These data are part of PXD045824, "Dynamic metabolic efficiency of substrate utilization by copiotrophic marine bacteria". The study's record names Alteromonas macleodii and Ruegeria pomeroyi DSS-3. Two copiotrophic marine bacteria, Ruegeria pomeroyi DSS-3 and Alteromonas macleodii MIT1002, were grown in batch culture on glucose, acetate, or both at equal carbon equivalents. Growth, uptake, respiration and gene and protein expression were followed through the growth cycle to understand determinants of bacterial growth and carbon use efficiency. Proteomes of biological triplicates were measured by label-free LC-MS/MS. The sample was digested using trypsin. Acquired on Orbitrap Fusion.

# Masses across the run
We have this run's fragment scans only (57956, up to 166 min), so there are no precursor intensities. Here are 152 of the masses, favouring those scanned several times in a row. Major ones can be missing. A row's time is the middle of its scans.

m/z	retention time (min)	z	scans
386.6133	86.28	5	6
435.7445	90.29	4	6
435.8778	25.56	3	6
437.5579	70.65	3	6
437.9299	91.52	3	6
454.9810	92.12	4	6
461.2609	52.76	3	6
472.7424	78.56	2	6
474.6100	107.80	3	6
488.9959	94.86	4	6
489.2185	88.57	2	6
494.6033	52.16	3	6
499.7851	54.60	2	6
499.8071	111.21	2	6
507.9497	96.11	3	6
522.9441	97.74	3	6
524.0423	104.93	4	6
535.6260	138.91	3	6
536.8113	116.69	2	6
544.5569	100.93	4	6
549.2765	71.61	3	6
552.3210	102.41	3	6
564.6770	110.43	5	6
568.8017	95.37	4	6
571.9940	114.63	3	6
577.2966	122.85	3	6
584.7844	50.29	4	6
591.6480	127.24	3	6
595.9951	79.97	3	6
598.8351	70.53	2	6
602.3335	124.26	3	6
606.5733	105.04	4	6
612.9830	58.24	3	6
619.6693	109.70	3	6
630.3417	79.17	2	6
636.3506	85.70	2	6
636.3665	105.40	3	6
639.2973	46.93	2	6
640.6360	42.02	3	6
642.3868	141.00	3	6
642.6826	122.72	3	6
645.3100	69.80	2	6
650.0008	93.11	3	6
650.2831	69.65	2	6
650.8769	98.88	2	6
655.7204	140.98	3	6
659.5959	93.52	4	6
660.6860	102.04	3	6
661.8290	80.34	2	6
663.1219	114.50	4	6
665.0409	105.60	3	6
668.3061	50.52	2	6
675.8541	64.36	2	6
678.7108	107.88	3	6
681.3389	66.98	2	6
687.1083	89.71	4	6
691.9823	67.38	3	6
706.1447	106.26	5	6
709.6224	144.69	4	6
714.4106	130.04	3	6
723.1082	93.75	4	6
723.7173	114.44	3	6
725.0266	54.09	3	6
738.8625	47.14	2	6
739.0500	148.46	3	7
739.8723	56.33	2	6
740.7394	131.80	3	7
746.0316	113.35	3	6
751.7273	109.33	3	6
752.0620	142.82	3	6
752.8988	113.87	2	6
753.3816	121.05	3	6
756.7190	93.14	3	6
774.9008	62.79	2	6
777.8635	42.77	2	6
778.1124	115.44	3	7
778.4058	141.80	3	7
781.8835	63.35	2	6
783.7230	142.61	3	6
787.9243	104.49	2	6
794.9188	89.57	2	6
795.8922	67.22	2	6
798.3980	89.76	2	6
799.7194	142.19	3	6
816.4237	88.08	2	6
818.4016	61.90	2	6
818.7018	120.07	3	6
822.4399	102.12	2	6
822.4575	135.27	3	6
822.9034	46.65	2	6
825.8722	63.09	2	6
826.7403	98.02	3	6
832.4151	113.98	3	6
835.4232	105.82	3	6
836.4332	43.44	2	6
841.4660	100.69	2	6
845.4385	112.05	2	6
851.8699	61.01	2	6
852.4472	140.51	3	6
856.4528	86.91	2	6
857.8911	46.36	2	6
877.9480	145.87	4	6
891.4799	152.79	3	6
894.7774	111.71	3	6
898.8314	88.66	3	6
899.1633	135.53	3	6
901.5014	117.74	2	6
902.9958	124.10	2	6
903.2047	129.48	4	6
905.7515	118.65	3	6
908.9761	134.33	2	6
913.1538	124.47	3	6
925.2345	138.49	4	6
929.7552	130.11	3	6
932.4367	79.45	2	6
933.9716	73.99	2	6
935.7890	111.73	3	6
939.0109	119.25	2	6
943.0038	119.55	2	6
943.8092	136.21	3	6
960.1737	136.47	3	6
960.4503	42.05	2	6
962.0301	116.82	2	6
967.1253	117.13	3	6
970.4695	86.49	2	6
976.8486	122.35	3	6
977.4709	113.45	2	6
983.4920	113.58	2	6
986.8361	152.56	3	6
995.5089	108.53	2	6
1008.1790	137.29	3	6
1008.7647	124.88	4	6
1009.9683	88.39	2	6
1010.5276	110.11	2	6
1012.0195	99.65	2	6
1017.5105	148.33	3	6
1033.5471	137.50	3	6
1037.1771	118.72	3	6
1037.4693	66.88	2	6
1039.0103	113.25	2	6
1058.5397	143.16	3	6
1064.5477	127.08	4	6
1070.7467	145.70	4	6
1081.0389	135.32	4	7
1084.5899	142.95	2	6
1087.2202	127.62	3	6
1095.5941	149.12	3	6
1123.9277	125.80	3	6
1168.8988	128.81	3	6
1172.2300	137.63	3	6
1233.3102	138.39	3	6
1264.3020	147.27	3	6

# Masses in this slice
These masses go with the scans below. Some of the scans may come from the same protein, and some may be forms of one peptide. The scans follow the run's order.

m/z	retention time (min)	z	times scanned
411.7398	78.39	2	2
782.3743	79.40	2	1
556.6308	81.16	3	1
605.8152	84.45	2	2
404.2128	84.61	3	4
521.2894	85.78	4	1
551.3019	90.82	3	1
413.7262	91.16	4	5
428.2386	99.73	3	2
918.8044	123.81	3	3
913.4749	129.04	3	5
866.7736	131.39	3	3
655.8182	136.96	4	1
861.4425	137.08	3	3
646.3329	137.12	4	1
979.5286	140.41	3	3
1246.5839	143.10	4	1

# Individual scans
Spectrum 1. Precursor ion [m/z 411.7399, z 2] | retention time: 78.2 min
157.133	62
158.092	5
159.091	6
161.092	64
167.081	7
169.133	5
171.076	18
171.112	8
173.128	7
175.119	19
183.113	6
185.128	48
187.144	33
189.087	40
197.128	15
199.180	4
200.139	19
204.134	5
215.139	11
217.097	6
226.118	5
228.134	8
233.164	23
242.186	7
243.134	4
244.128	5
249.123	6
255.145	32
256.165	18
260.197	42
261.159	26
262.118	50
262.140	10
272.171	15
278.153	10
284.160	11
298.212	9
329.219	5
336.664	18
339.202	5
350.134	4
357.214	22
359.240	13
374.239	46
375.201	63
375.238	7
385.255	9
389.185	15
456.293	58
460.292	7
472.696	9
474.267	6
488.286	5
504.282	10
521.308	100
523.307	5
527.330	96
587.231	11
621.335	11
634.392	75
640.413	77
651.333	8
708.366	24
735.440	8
Proposed sequence: STLFNLK [99%]
Peak assignments: 260.20 (y2 +LK), 374.24 (y3 +N), 521.31 (y4 +F), 261.16 (y4(2+)), 634.39 (y5 +L), 735.44 (y6 +T), 189.09 (b2 +ST), 242.19 (y2-18), 357.21 (y3-17), 504.28 (y4-17), 171.08 (b2-18), 284.16 (b3-18), 161.09 (a2), 375.20 (LFN internal), 488.29 (LFNL internal)

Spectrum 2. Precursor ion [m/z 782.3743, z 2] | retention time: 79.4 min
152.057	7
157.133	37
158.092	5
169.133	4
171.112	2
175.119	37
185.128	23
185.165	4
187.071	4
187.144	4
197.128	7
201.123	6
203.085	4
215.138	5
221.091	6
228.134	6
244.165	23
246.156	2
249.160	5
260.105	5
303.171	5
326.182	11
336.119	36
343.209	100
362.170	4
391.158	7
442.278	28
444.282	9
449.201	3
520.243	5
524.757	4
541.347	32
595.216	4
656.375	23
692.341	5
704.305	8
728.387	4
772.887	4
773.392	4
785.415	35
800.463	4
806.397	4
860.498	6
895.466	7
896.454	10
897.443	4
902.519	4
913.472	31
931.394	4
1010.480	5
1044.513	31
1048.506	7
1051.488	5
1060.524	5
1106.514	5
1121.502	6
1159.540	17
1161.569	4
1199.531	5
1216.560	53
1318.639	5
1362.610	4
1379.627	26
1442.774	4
Proposed sequence: ALYGDMQEDVVPAR [99%]
Peak assignments: 175.12 (y1 +R), 246.16 (y2 +A), 343.21 (y3 +P), 442.28 (y4 +V), 541.35 (y5 +V), 656.38 (y6 +D), 785.42 (y7 +E), 913.47 (y8 +Q), 1044.51 (y9 +M), 1159.54 (y10 +D), 1216.56 (y11 +G), 1379.63 (y12 +Y), 185.13 (b2 +AL), 520.24 (b5 +YGD), 158.09 (y1-17), 326.18 (y3-17), 895.47 (y8-18), 896.45 (y8-17), 1199.53 (y11-17), 1362.61 (y12-17), 157.13 (a2), 169.13 (VP-28 internal), 197.13 (VP internal), 221.09 (YG internal), 260.11 (MQ internal), 336.12 (YGD internal), 449.20 (LYGD internal)

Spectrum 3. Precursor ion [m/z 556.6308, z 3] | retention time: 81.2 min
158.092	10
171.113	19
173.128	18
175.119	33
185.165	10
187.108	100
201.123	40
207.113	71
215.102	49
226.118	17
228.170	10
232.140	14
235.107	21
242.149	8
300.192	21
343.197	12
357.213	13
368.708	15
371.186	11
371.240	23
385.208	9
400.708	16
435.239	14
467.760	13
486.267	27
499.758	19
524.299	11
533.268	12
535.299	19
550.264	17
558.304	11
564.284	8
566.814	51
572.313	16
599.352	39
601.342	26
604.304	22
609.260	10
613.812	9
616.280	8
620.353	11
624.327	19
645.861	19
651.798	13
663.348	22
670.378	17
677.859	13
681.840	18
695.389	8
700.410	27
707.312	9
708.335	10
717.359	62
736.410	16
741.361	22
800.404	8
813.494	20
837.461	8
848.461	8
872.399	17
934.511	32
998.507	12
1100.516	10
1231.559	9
Proposed sequence: DVVKDLPTHLDLM(ox)R [99%]
Peak assignments: 175.12 (y1 +R), 435.24 (y3 +LM(ox)), 550.26 (y4 +D), 663.35 (y5 +L), 800.40 (y6 +H), 400.71 (y6(2+)), 998.51 (y8 +PT), 499.76 (y8(2+)), 613.81 (y10(2+) +DL), 677.86 (y11(2+) +K), 215.10 (b2 +DV), 670.38 (b6), 158.09 (y1-17), 371.24 (y3-64), 486.27 (y4-64), 599.35 (y5-64), 736.41 (y6-64), 368.71 (y6-64(2+)), 837.46 (y7-64), 934.51 (y8-64), 467.76 (y8-64(2+)), 645.86 (y11-64(2+)), 187.11 (a2), 535.30 (precursor-64(3+)), 343.20 (VKD internal), 357.21 (KDL internal)

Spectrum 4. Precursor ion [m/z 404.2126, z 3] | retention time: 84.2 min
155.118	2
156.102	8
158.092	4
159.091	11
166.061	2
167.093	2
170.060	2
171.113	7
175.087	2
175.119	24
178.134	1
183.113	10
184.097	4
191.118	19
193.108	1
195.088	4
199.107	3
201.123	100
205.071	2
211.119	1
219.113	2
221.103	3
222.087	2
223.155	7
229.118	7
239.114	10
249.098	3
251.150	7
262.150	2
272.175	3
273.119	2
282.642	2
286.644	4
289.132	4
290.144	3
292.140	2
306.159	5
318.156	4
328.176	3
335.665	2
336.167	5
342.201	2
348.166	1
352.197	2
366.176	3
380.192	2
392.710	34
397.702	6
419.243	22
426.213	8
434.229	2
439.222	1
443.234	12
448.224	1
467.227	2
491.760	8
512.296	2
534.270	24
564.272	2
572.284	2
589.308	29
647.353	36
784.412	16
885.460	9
Proposed sequence: DLPTHLDLMR [99%]
Peak assignments: 175.12 (y1 +R), 306.16 (y2 +M), 419.24 (y3 +L), 534.27 (y4 +D), 647.35 (y5 +L), 784.41 (y6 +H), 392.71 (y6(2+)), 885.46 (y7 +T), 443.23 (y7(2+)), 491.76 (y8(2+) +P), 328.18 (y8(3+)), 229.12 (b2 +DL), 564.27 (b5 +PTH), 282.64 (b5(2+)), 158.09 (y1-17), 289.13 (y2-17), 434.23 (y7-18(2+)), 201.12 (a2), 171.11 (PT-28 internal), 199.11 (PT internal), 211.12 (TH-28 internal), 221.10 (TH-18 internal), 223.16 (HL-28 internal), 239.11 (TH internal), 251.15 (HL internal), 318.16 (PTH-18 internal), 336.17 (PTH internal), 342.20 (LDL internal), 352.20 (THL internal), 366.18 (HLD internal), 467.23 (THLD internal)

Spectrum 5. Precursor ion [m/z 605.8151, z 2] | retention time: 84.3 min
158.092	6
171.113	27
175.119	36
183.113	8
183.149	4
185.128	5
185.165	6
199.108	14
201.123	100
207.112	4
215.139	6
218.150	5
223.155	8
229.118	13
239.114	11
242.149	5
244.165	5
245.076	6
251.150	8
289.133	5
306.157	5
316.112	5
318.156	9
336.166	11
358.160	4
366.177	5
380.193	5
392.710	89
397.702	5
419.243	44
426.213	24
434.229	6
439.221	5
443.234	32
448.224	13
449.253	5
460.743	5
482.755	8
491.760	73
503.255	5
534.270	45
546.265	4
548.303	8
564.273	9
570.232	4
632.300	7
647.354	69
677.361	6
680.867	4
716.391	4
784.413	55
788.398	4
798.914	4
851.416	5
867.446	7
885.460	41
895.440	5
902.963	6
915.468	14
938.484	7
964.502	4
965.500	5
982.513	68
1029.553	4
Same neutral mass as scan 4, at another charge and at about the same time. Recurring here: that scan's y3, y4, y5, y6, y6(2+), y7, y7(2+) and y8(2+).
Proposed sequence: DLPTHLDLMR [99%]
Peak assignments: 175.12 (y1 +R), 306.16 (y2 +M), 419.24 (y3 +L), 534.27 (y4 +D), 647.35 (y5 +L), 784.41 (y6 +H), 392.71 (y6(2+)), 885.46 (y7 +T), 443.23 (y7(2+)), 982.51 (y8 +P), 491.76 (y8(2+)), 548.30 (y9(2+) +L), 229.12 (b2 +DL), 564.27 (b5 +PTH), 677.36 (b6 +L), 158.09 (y1-17), 289.13 (y2-17), 867.45 (y7-18), 434.23 (y7-18(2+)), 964.50 (y8-18), 482.76 (y8-18(2+)), 546.27 (b5-18), 201.12 (a2), 171.11 (PT-28 internal), 199.11 (PT internal), 223.16 (HL-28 internal), 239.11 (TH internal), 251.15 (HL internal), 318.16 (PTH-18 internal), 336.17 (PTH internal), 366.18 (HLD internal), 449.25 (LPTH internal), 965.50 (y8-18 M+1)

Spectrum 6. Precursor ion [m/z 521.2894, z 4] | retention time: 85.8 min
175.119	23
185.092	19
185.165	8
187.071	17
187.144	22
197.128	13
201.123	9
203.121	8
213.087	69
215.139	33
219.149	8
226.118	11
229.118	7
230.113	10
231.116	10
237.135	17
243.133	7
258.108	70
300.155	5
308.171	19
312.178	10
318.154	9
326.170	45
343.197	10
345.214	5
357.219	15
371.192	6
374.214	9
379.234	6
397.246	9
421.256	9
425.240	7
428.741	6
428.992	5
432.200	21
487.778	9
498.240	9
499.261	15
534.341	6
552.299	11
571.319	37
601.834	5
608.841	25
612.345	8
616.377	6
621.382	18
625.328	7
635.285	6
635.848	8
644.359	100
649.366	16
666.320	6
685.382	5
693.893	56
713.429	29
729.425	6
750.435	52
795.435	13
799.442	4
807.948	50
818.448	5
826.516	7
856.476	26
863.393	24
Proposed sequence: AGEIPDLVALERTGTGKGAAR [99%]
Peak assignments: 175.12 (y1 +R), 374.21 (y4 +GAA), 818.45 (y9), 487.78 (y10(2+) +R), 552.30 (y11(2+) +E), 608.84 (y12(2+) +L), 644.36 (y13(2+) +A), 693.89 (y14(2+) +V), 750.44 (y15(2+) +L), 807.95 (y16(2+) +D), 856.48 (y17(2+) +P), 571.32 (y17(3+)), 258.11 (b3 +AGE), 371.19 (b4 +I), 635.85 (y13-17(2+)), 685.38 (y14-17(2+)), 799.44 (y16-17(2+)), 230.11 (a3), 343.20 (a4), 185.09 (PD-28 internal), 187.07 (GE internal), 201.12 (DL-28 internal), 213.09 (PD internal), 215.14 (EI-28 internal), 229.12 (DL internal), 243.13 (EI internal), 300.16 (GEI internal), 326.17 (IPD internal), 425.24 (PDLV internal)

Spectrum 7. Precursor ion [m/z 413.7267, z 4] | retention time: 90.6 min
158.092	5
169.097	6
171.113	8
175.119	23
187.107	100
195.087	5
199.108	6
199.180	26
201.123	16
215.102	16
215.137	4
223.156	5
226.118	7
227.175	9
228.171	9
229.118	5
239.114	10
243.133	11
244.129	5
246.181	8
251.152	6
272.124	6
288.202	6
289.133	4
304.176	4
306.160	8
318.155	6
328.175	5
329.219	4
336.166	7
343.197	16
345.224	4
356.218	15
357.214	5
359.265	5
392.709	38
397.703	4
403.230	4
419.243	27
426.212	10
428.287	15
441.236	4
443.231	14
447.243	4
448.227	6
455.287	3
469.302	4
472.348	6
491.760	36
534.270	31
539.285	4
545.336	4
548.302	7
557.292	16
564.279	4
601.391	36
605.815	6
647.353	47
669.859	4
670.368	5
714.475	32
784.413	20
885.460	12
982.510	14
Against scan 3, this peptide measures about 15.99 Da lighter. The peaks in common include that scan's b2 and y1. Moved by the same mass, divided by the ion's charge: scan 3's y3 to 419.24, y4 to 534.27, y5 to 647.35, y6 to 784.41, y6(2+) to 392.71.
Proposed sequence: DVVKDLPTHLDLMR [99%]
Peak assignments: 175.12 (y1 +R), 306.16 (y2 +M), 419.24 (y3 +L), 534.27 (y4 +D), 647.35 (y5 +L), 784.41 (y6 +H), 392.71 (y6(2+)), 885.46 (y7 +T), 443.23 (y7(2+)), 982.51 (y8 +P), 491.76 (y8(2+)), 328.18 (y8(3+)), 548.30 (y9(2+) +L), 605.82 (y10(2+) +D), 669.86 (y11(2+) +K), 215.10 (b2 +DV), 557.29 (b5 +VKD), 158.09 (y1-17), 289.13 (y2-17), 539.29 (b5-18), 187.11 (a2), 171.11 (PT-28 internal), 199.11 (PT internal), 201.12 (DL-28 internal), 223.16 (HL-28 internal), 228.17 (VK internal), 229.12 (DL internal), 239.11 (TH internal), 244.13 (KD internal), 251.15 (HL internal), 318.16 (PTH-18 internal), 336.17 (PTH internal), 343.20 (VKD internal), 357.21 (KDL internal), 564.28 (PTHLD internal)
Apparently also in the isolation window: ILELLVK (2+, m/z 414.28): 227.18 (b2), 246.18 (y2), 356.22 (b3), 359.27 (y3), 469.30 (b4), 472.35 (y4), 601.39 (y5), 714.48 (y6)

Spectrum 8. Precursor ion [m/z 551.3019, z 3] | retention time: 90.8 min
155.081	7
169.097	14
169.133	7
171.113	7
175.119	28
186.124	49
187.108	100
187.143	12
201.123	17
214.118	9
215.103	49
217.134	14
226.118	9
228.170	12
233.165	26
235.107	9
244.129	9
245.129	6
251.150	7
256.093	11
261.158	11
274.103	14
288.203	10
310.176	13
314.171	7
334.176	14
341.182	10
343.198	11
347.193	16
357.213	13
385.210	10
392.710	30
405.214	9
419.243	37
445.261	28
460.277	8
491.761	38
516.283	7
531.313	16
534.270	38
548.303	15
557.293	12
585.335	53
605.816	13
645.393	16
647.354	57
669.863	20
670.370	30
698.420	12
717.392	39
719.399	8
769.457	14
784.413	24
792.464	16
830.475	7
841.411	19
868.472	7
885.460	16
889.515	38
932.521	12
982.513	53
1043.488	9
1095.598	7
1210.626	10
Same neutral mass as scan 7, in a different charge state and at about the same time. The peaks in common include scan 7's y6, y6(2+), y7, y8, y8(2+), y9(2+), y10(2+) and y11(2+).
Proposed sequence: DVVKDLPTHLDLMR [99%]
Peak assignments: 175.12 (y1 +R), 419.24 (y3 +LM), 534.27 (y4 +D), 647.35 (y5 +L), 784.41 (y6 +H), 392.71 (y6(2+)), 885.46 (y7 +T), 982.51 (y8 +P), 491.76 (y8(2+)), 1095.60 (y9 +L), 548.30 (y9(2+)), 1210.63 (y10 +D), 605.82 (y10(2+)), 669.86 (y11(2+) +K), 719.40 (y12(2+) +V), 215.10 (b2 +DV), 314.17 (b3 +V), 557.29 (b5 +KD), 868.47 (b8 +LPT), 187.11 (a2), 228.17 (VK internal), 244.13 (KD internal), 251.15 (HL internal), 343.20 (VKD internal), 357.21 (KDL internal), 670.37 (y11(2+) M+1)
Apparently also in the isolation window: GDTLWAIAEK (2+, m/z 552.29): 274.10 (b3), 347.19 (y3), 460.28 (y4), 531.31 (y5), 717.39 (y6), 830.48 (y7)

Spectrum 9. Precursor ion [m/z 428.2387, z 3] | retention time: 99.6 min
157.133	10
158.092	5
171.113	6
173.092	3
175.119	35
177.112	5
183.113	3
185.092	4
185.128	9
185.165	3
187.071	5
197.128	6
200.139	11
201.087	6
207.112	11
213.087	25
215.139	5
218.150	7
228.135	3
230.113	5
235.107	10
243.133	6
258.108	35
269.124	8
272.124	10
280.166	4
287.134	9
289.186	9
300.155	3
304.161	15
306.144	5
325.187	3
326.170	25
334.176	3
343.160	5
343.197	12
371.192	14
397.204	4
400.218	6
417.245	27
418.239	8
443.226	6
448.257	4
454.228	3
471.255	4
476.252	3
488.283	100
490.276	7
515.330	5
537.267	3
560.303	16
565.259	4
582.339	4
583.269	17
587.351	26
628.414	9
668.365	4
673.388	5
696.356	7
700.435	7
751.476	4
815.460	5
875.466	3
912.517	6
Against scan 6, this peptide measures about 799.43 Da lighter. Recurring here: that scan's b3, b4 and y1.
Proposed sequence: AGEIPDLVALER [99%]
Peak assignments: 175.12 (y1 +R), 304.16 (y2 +E), 417.25 (y3 +L), 488.28 (y4 +A), 587.35 (y5 +V), 700.44 (y6 +L), 815.46 (y7 +D), 912.52 (y8 +P), 258.11 (b3 +AGE), 371.19 (b4 +I), 583.27 (b6 +PD), 696.36 (b7 +L), 158.09 (y1-17), 287.13 (y2-17), 400.22 (y3-17), 471.26 (y4-17), 565.26 (b6-18), 230.11 (a3), 343.20 (a4), 668.37 (a7), 157.13 (AL-28 internal), 185.09 (PD-28 internal), 185.13 (AL internal), 187.07 (GE internal), 213.09 (PD internal), 215.14 (EI-28 internal), 243.13 (EI internal), 300.16 (GEI internal), 326.17 (IPD internal)
Apparently also in the isolation window: GLYAAMLAAEAAK (3+, m/z 427.23): 171.11 (b2), 218.15 (y2), 289.19 (y3), 334.18 (b3), 476.25 (b5), 560.30 (y6), 673.39 (y7), 875.47 (y9)

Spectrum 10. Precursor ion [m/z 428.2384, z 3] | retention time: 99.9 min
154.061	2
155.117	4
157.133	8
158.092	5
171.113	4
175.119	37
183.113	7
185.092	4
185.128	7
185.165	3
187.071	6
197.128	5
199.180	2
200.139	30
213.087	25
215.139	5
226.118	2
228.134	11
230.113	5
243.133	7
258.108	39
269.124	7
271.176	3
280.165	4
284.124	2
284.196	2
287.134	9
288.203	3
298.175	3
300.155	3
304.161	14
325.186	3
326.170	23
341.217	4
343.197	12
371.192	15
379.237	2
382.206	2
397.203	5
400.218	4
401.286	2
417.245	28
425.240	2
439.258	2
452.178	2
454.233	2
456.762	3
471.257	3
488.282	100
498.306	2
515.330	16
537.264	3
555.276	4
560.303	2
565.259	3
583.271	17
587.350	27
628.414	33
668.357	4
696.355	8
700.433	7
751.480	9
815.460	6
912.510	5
Same precursor as scan 9 and at about the same time. The peaks in common include that scan's y1, y2, y3, y4, y5, y6, y7 and y8.
Proposed sequence: AGEIPDLVALER [99%]
Peak assignments: 175.12 (y1 +R), 304.16 (y2 +E), 417.25 (y3 +L), 488.28 (y4 +A), 587.35 (y5 +V), 700.43 (y6 +L), 815.46 (y7 +D), 912.51 (y8 +P), 456.76 (y8(2+)), 258.11 (b3 +AGE), 371.19 (b4 +I), 583.27 (b6 +PD), 696.36 (b7 +L), 158.09 (y1-17), 287.13 (y2-17), 400.22 (y3-17), 471.26 (y4-17), 565.26 (b6-18), 230.11 (a3), 343.20 (a4), 555.28 (a6), 668.36 (a7), 157.13 (AL-28 internal), 171.11 (VA internal), 185.09 (PD-28 internal), 185.13 (AL internal), 187.07 (GE internal), 213.09 (PD internal), 215.14 (EI-28 internal), 243.13 (EI internal), 284.20 (LVA internal), 300.16 (GEI internal), 326.17 (IPD internal), 425.24 (PDLV internal), 439.26 (IPDL internal)

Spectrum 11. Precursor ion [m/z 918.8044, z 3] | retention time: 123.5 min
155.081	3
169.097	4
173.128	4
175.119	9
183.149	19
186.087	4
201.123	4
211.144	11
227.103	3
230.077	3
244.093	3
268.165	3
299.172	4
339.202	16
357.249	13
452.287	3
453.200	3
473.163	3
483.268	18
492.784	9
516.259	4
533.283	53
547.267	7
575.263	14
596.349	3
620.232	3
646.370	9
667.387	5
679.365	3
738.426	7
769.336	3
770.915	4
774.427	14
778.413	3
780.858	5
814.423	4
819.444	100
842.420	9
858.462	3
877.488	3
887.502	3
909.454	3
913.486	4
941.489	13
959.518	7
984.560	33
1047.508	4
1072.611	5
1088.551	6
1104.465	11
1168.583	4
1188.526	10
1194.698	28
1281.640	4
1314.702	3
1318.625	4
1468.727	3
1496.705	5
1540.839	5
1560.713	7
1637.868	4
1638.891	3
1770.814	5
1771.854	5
Proposed sequence: RDGM(ox)VPGIVFGGDNEPLPIQIPFNR [90%]
Peak assignments: 175.12 (y1 +R), 533.28 (y4 +PFN), 646.37 (y5 +I), 774.43 (y6 +Q), 887.50 (y7 +I), 984.56 (y8 +P), 492.78 (y8(2+)), 1194.70 (y10 +PL), 575.26 (b5), 842.42 (b8 +PGI), 941.49 (b9 +V), 1088.55 (b10 +F), 1560.71 (b15), 780.86 (b15(2+)), 516.26 (y4-17), 877.49 (b9-64), 1496.71 (b15-64), 1281.64 (b24-18(2+)), 547.27 (a5), 814.42 (a8), 913.49 (a9), 230.08 (GGD internal), 268.17 (PGI internal), 339.20 (PIQ internal), 452.29 (LPIQ internal)

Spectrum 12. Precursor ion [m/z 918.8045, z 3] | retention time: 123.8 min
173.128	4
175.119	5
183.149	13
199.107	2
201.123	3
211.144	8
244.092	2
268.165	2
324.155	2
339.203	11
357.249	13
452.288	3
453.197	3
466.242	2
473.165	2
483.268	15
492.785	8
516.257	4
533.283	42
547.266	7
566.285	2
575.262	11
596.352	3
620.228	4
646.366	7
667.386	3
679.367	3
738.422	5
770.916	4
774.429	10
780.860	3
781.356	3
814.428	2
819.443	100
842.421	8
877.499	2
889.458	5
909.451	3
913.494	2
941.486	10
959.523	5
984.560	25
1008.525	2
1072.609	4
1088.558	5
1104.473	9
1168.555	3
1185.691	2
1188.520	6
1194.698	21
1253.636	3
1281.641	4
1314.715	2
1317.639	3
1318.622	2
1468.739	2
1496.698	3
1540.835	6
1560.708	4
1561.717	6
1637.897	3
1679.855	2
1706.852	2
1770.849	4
The same precursor as scan 11 and at about the same time. The peaks in common include that scan's b15(2+), y1, y4, y5, y6, y8, y8(2+) and y10.
Proposed sequence: RDGM(ox)VPGIVFGGDNEPLPIQIPFNR [90%]
Peak assignments: 175.12 (y1 +R), 533.28 (y4 +PFN), 646.37 (y5 +I), 774.43 (y6 +Q), 984.56 (y8 +PI), 492.79 (y8(2+)), 1194.70 (y10 +PL), 575.26 (b5), 842.42 (b8 +PGI), 941.49 (b9 +V), 1088.56 (b10 +F), 1317.64 (b13 +GGD), 1560.71 (b15 +NE), 780.86 (b15(2+)), 1770.85 (b17 +PL), 516.26 (y4-17), 1253.64 (b13-64), 1706.85 (b17-64), 1281.64 (b24-18(2+)), 547.27 (a5), 814.43 (a8), 913.49 (a9), 268.17 (PGI internal), 339.20 (PIQ internal), 452.29 (LPIQ internal), 781.36 (b15(2+) M+1), 1561.72 (b15 M+1)

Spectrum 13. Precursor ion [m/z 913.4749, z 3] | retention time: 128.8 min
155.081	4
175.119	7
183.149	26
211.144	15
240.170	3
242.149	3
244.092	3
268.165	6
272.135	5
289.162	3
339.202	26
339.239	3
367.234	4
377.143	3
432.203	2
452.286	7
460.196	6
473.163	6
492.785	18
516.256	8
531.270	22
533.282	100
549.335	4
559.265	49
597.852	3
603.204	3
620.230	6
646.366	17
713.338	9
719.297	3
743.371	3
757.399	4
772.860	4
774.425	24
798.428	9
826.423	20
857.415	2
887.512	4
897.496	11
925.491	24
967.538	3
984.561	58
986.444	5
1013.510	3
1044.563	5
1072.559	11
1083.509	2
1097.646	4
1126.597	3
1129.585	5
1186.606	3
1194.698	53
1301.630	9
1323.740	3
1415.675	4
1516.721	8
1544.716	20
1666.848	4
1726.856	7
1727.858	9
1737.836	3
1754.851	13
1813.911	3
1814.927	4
Against scan 11, this peptide measures about 15.99 Da lighter. Recurring here: scan 11's y1, y4, y5, y6, y7, y8, y8(2+) and y10. Moved by the same mass: that scan's b5 to 559.27, b8 to 826.42, b9 to 925.49, b10 to 1072.56, b15 to 1544.72.
Proposed sequence: RDGMVPGIVFGGDNEPLPIQIPFNR [99%]
Peak assignments: 175.12 (y1 +R), 289.16 (y2 +N), 533.28 (y4 +PF), 646.37 (y5 +I), 774.43 (y6 +Q), 887.51 (y7 +I), 984.56 (y8 +P), 492.79 (y8(2+)), 1097.65 (y9 +L), 1194.70 (y10 +P), 597.85 (y10(2+)), 1323.74 (y11 +E), 1666.85 (y15), 1813.91 (y16 +F), 272.14 (b2 +RD), 460.20 (b4 +GM), 559.27 (b5 +V), 713.34 (b7 +PG), 826.42 (b8 +I), 925.49 (b9 +V), 1072.56 (b10 +F), 1129.59 (b11 +G), 1186.61 (b12 +G), 1301.63 (b13 +D), 1415.68 (b14 +N), 1544.72 (b15 +E), 772.86 (b15(2+)), 1754.85 (b17 +PL), 516.26 (y4-17), 757.40 (y6-17), 967.54 (y8-17), 1737.84 (b17-17), 432.20 (a4), 531.27 (a5), 798.43 (a8), 897.50 (a9), 1044.56 (a10), 1516.72 (a15), 1726.86 (a17), 155.08 (PG internal), 183.15 (PL-28 internal), 211.14 (PL internal), 242.15 (IQ internal), 244.09 (NE internal), 268.17 (PGI internal), 339.20 (PIQ internal), 367.23 (VPGI internal), 377.14 (FGGD internal), 452.29 (LPIQ internal), 549.34 (PLPIQ internal), 1727.86 (a17 M+1), 1814.93 (y16 M+1)

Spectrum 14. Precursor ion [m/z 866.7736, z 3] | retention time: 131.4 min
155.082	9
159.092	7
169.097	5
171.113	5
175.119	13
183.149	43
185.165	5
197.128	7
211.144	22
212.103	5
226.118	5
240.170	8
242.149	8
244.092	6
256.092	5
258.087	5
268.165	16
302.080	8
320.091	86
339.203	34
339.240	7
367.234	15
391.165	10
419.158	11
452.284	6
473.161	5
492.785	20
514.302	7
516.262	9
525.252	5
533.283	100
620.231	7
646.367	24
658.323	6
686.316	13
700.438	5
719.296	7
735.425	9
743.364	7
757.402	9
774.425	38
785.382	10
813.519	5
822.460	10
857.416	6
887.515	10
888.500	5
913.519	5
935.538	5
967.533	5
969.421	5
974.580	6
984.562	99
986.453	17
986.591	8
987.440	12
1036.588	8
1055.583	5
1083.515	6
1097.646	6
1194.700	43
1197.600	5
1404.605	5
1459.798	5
Relative to scan 11, this peptide measures about 156.09 Da lighter. Recurring here: that scan's y1, y4, y5, y6, y7, y8, y8(2+) and y10. Shifted by that mass: scan 11's b8 to 686.32 (b7 here), b9 to 785.38 (b8 here), b15 to 1404.61 (b14 here).
Proposed sequence: DGM(ox)VPGIVFGGDNEPLPIQIPFNR [99%]
Peak assignments: 175.12 (y1 +R), 533.28 (y4 +PFN), 646.37 (y5 +I), 774.43 (y6 +Q), 887.52 (y7 +I), 984.56 (y8 +P), 492.79 (y8(2+)), 1097.65 (y9 +L), 1194.70 (y10 +P), 320.09 (b3 +DGM(ox)), 419.16 (b4 +V), 686.32 (b7 +PGI), 785.38 (b8 +V), 1404.61 (b14), 516.26 (y4-17), 757.40 (y6-17), 967.53 (y8-17), 256.09 (b3-64), 302.08 (b3-18), 391.17 (a4), 658.32 (a7), 155.08 (PG internal), 171.11 (GI internal), 183.15 (PL-28 internal), 197.13 (VP internal), 211.14 (PL internal), 242.15 (IQ internal), 244.09 (NE internal), 268.17 (PGI internal), 339.20 (PIQ internal), 367.23 (VPGI internal), 452.28 (LPIQ internal), 514.30 (PGIVF internal)

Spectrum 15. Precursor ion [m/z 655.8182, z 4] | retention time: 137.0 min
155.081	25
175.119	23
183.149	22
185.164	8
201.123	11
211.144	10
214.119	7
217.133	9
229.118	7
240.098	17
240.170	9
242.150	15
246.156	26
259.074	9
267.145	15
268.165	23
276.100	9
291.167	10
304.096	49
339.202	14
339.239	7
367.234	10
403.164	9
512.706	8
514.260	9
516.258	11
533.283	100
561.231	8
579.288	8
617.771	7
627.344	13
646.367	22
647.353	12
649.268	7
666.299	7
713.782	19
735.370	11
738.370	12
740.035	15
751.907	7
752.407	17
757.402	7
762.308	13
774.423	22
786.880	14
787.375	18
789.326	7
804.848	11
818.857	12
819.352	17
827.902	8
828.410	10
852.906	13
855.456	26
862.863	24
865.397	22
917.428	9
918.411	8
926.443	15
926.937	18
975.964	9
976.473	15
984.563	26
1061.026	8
Against scan 14, the neutral mass is about 21.94 Da heavier. The peaks in common include that scan's y1, y4, y5, y6 and y8.
Proposed sequence: DGMVPGIVFGGDNEPLPIQIPFNR plus a calcium ion in place of two protons (+37.947 Da), site not determined [90%]
Peak assignments: 175.12 (y1 +R), 533.28 (y4 +PFN), 267.15 (y4(2+)), 646.37 (y5 +I), 774.42 (y6 +Q), 984.56 (y8 +PI), 738.37 (y12(2+)), 852.91 (y15(2+) +GGD), 926.44 (y16(2+) +F), 975.96 (y17(2+) +V), 1061.03 (y19(2+) +GI), 304.10 (b3 +DGM), 403.16 (b4 +V), 516.26 (y4-17), 757.40 (y6-17), 786.88 (y13-18(2+)), 787.38 (y13-17(2+)), 917.43 (y16-18(2+)), 276.10 (a3), 155.08 (PG internal), 183.15 (PL-28 internal), 211.14 (PL internal), 242.15 (IQ internal), 268.17 (PGI internal), 339.20 (PIQ internal), 367.23 (VPGI internal), 926.94 (y16(2+) M+1), 976.47 (y17(2+) M+1)

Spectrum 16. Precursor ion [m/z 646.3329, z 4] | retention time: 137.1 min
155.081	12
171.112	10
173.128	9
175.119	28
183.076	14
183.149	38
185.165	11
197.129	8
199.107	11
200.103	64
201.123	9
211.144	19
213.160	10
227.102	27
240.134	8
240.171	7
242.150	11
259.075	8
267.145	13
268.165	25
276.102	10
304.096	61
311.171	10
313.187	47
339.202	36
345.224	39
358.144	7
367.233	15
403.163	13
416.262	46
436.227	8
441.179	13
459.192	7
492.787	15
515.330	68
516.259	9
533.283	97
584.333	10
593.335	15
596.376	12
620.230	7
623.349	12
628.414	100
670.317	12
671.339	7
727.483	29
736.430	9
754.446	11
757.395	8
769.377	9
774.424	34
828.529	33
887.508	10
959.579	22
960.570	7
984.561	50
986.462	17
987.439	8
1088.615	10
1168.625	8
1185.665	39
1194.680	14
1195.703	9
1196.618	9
Compared with scan 14, the neutral mass is about 16.00 Da lighter. Shared peaks include that scan's y1, y4, y6, y7, y8 and y8(2+). Moved by the same mass: that scan's b3 to 304.10, b4 to 403.16, b7 to 670.32.
Proposed sequence: DGMVPGIVFGGDNEPLPIQIPFNR [90%]
Peak assignments: 175.12 (y1 +R), 436.23 (y3 +FN), 533.28 (y4 +P), 267.15 (y4(2+)), 774.42 (y6 +QI), 887.51 (y7 +I), 984.56 (y8 +P), 492.79 (y8(2+)), 304.10 (b3 +DGM), 403.16 (b4 +V), 670.32 (b7 +PGI), 516.26 (y4-17), 757.40 (y6-17), 1196.62 (y22-18(2+)), 276.10 (a3), 268.17 (PGI internal), 339.20 (PIQ internal), 367.23 (VPGI internal)
Apparently also in the isolation window: AQLLGLSAPEMTVLVAGLR (3+, m/z 647.04): 200.10 (b2), 313.19 (b3), 345.22 (y3), 416.26 (y4), 515.33 (y5), 596.38 (b6), 628.41 (y6), 727.48 (y7), 754.45 (b8), 828.53 (y8), 1088.62 (y10), 1185.67 (y11)

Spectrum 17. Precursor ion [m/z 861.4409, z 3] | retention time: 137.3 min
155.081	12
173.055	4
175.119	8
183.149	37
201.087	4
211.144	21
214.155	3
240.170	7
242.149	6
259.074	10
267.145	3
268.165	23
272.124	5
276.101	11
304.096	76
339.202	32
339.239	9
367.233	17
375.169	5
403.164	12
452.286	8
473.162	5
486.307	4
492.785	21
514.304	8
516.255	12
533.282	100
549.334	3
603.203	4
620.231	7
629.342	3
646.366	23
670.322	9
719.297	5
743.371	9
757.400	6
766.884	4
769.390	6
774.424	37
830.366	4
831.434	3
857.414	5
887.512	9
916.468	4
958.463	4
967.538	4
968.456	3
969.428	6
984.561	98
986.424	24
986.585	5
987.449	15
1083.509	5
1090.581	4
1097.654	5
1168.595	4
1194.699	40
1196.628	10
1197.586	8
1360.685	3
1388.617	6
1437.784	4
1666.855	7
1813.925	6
Same neutral mass as scan 16, at another charge and at about the same time. Recurring here: scan 16's b7, y1, y4, y4(2+), y6, y7, y8 and y8(2+).
Proposed sequence: DGMVPGIVFGGDNEPLPIQIPFNR [99%]
Peak assignments: 175.12 (y1 +R), 533.28 (y4 +PFN), 267.15 (y4(2+)), 646.37 (y5 +I), 774.42 (y6 +Q), 887.51 (y7 +I), 984.56 (y8 +P), 492.79 (y8(2+)), 1097.65 (y9 +L), 1194.70 (y10 +P), 1437.78 (y12 +NE), 1666.86 (y15 +GGD), 1813.93 (y16 +F), 1090.58 (y20(2+)), 173.06 (b2 +DG), 304.10 (b3 +M), 403.16 (b4 +V), 670.32 (b7 +PGI), 769.39 (b8 +V), 1388.62 (b14), 516.26 (y4-17), 629.34 (y5-17), 757.40 (y6-17), 967.54 (y8-17), 1196.63 (y22-18(2+)), 276.10 (a3), 375.17 (a4), 155.08 (PG internal), 183.15 (PL-28 internal), 211.14 (PL internal), 214.16 (IQ-28 internal), 242.15 (IQ internal), 268.17 (PGI internal), 339.20 (PIQ internal), 367.23 (VPGI internal), 452.29 (LPIQ internal), 514.30 (PGIVF internal)

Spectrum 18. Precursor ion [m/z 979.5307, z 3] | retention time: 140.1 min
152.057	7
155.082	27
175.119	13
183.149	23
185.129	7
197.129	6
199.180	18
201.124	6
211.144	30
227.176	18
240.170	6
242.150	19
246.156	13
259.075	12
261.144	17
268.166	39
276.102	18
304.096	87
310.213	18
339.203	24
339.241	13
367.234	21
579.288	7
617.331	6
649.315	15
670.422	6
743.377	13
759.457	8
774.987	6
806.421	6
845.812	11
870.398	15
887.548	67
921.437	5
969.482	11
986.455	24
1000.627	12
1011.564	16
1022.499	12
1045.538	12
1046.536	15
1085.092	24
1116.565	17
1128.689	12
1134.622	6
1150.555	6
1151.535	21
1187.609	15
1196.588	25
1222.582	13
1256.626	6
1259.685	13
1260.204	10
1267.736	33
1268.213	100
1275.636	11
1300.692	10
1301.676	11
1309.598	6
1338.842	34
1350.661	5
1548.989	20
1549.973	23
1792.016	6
Relative to scan 16, the neutral mass is about 354.27 Da heavier. Shared peaks include that scan's b3. Moved by the same mass: that scan's y4 to 887.55 (y7 here), y6 to 1128.69 (y9 here), y8 to 1338.84 (y11 here).
Proposed sequence: DGMVPGIVFGGDNEPLPIQIPFNRLLK [90%]
Peak assignments: 887.55 (y7), 1000.63 (y8 +I), 1128.69 (y9 +Q), 1338.84 (y11 +PI), 1548.99 (y13 +PL), 774.99 (y13(2+)), 304.10 (b3 +DGM), 276.10 (a3), 268.17 (PGI internal), 339.20 (PIQ internal), 367.23 (VPGI internal)

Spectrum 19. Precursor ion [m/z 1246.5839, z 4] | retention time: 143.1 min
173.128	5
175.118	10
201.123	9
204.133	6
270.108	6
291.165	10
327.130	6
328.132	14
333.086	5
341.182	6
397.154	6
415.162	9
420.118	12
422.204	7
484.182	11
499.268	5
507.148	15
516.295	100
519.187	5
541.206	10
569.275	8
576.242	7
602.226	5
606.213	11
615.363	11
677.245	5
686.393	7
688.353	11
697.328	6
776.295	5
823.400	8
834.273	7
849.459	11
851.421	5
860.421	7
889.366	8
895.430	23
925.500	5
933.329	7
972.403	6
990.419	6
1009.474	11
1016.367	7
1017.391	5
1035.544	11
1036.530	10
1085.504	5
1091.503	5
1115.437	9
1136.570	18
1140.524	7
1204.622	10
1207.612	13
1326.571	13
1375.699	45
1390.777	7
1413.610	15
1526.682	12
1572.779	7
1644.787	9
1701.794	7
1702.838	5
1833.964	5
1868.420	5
Proposed sequence: no peptide assigned

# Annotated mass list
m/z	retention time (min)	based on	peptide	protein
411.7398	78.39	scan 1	STLFNLK	rplY
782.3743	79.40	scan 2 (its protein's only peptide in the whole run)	ALYGDMQEDVVPAR	Sigma factor regulator PrtR, putative (Q5LNS7) (rests on one peptide)
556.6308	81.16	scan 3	DVVKDLPTHLDLM(ox)R	rplY
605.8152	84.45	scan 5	DLPTHLDLMR	rplY
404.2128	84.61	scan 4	DLPTHLDLMR	rplY
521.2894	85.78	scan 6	AGEIPDLVALERTGTGKGAAR	rplY
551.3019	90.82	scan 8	DVVKDLPTHLDLMR	rplY
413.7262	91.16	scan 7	DVVKDLPTHLDLMR	rplY
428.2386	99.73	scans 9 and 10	AGEIPDLVALER	rplY
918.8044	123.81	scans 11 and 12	RDGM(ox)VPGIVFGGDNEPLPIQIPFNR	rplY
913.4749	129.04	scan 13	RDGMVPGIVFGGDNEPLPIQIPFNR	rplY
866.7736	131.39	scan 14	DGM(ox)VPGIVFGGDNEPLPIQIPFNR	rplY
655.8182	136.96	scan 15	DGMVPGIVFGGDNEPLPIQIPFNR plus a calcium ion in place of two protons (+37.947 Da), site not determined	rplY
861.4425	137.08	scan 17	DGMVPGIVFGGDNEPLPIQIPFNR	rplY
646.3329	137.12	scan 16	DGMVPGIVFGGDNEPLPIQIPFNR	rplY
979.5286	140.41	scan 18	DGMVPGIVFGGDNEPLPIQIPFNRLLK	rplY
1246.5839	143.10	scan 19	unlabelled	-

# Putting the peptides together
- Scans 1, 3, 4, 5, 6, 7, 8, 9, 10, 11, 12, 13, 14, 15, 16, 17 and 18: 8 peptides of Large ribosomal subunit protein bL25 (rplY, Q5LV90). These scans cover residues 2-22, 26-53, 62-68 and 85-98 of its 207 residues.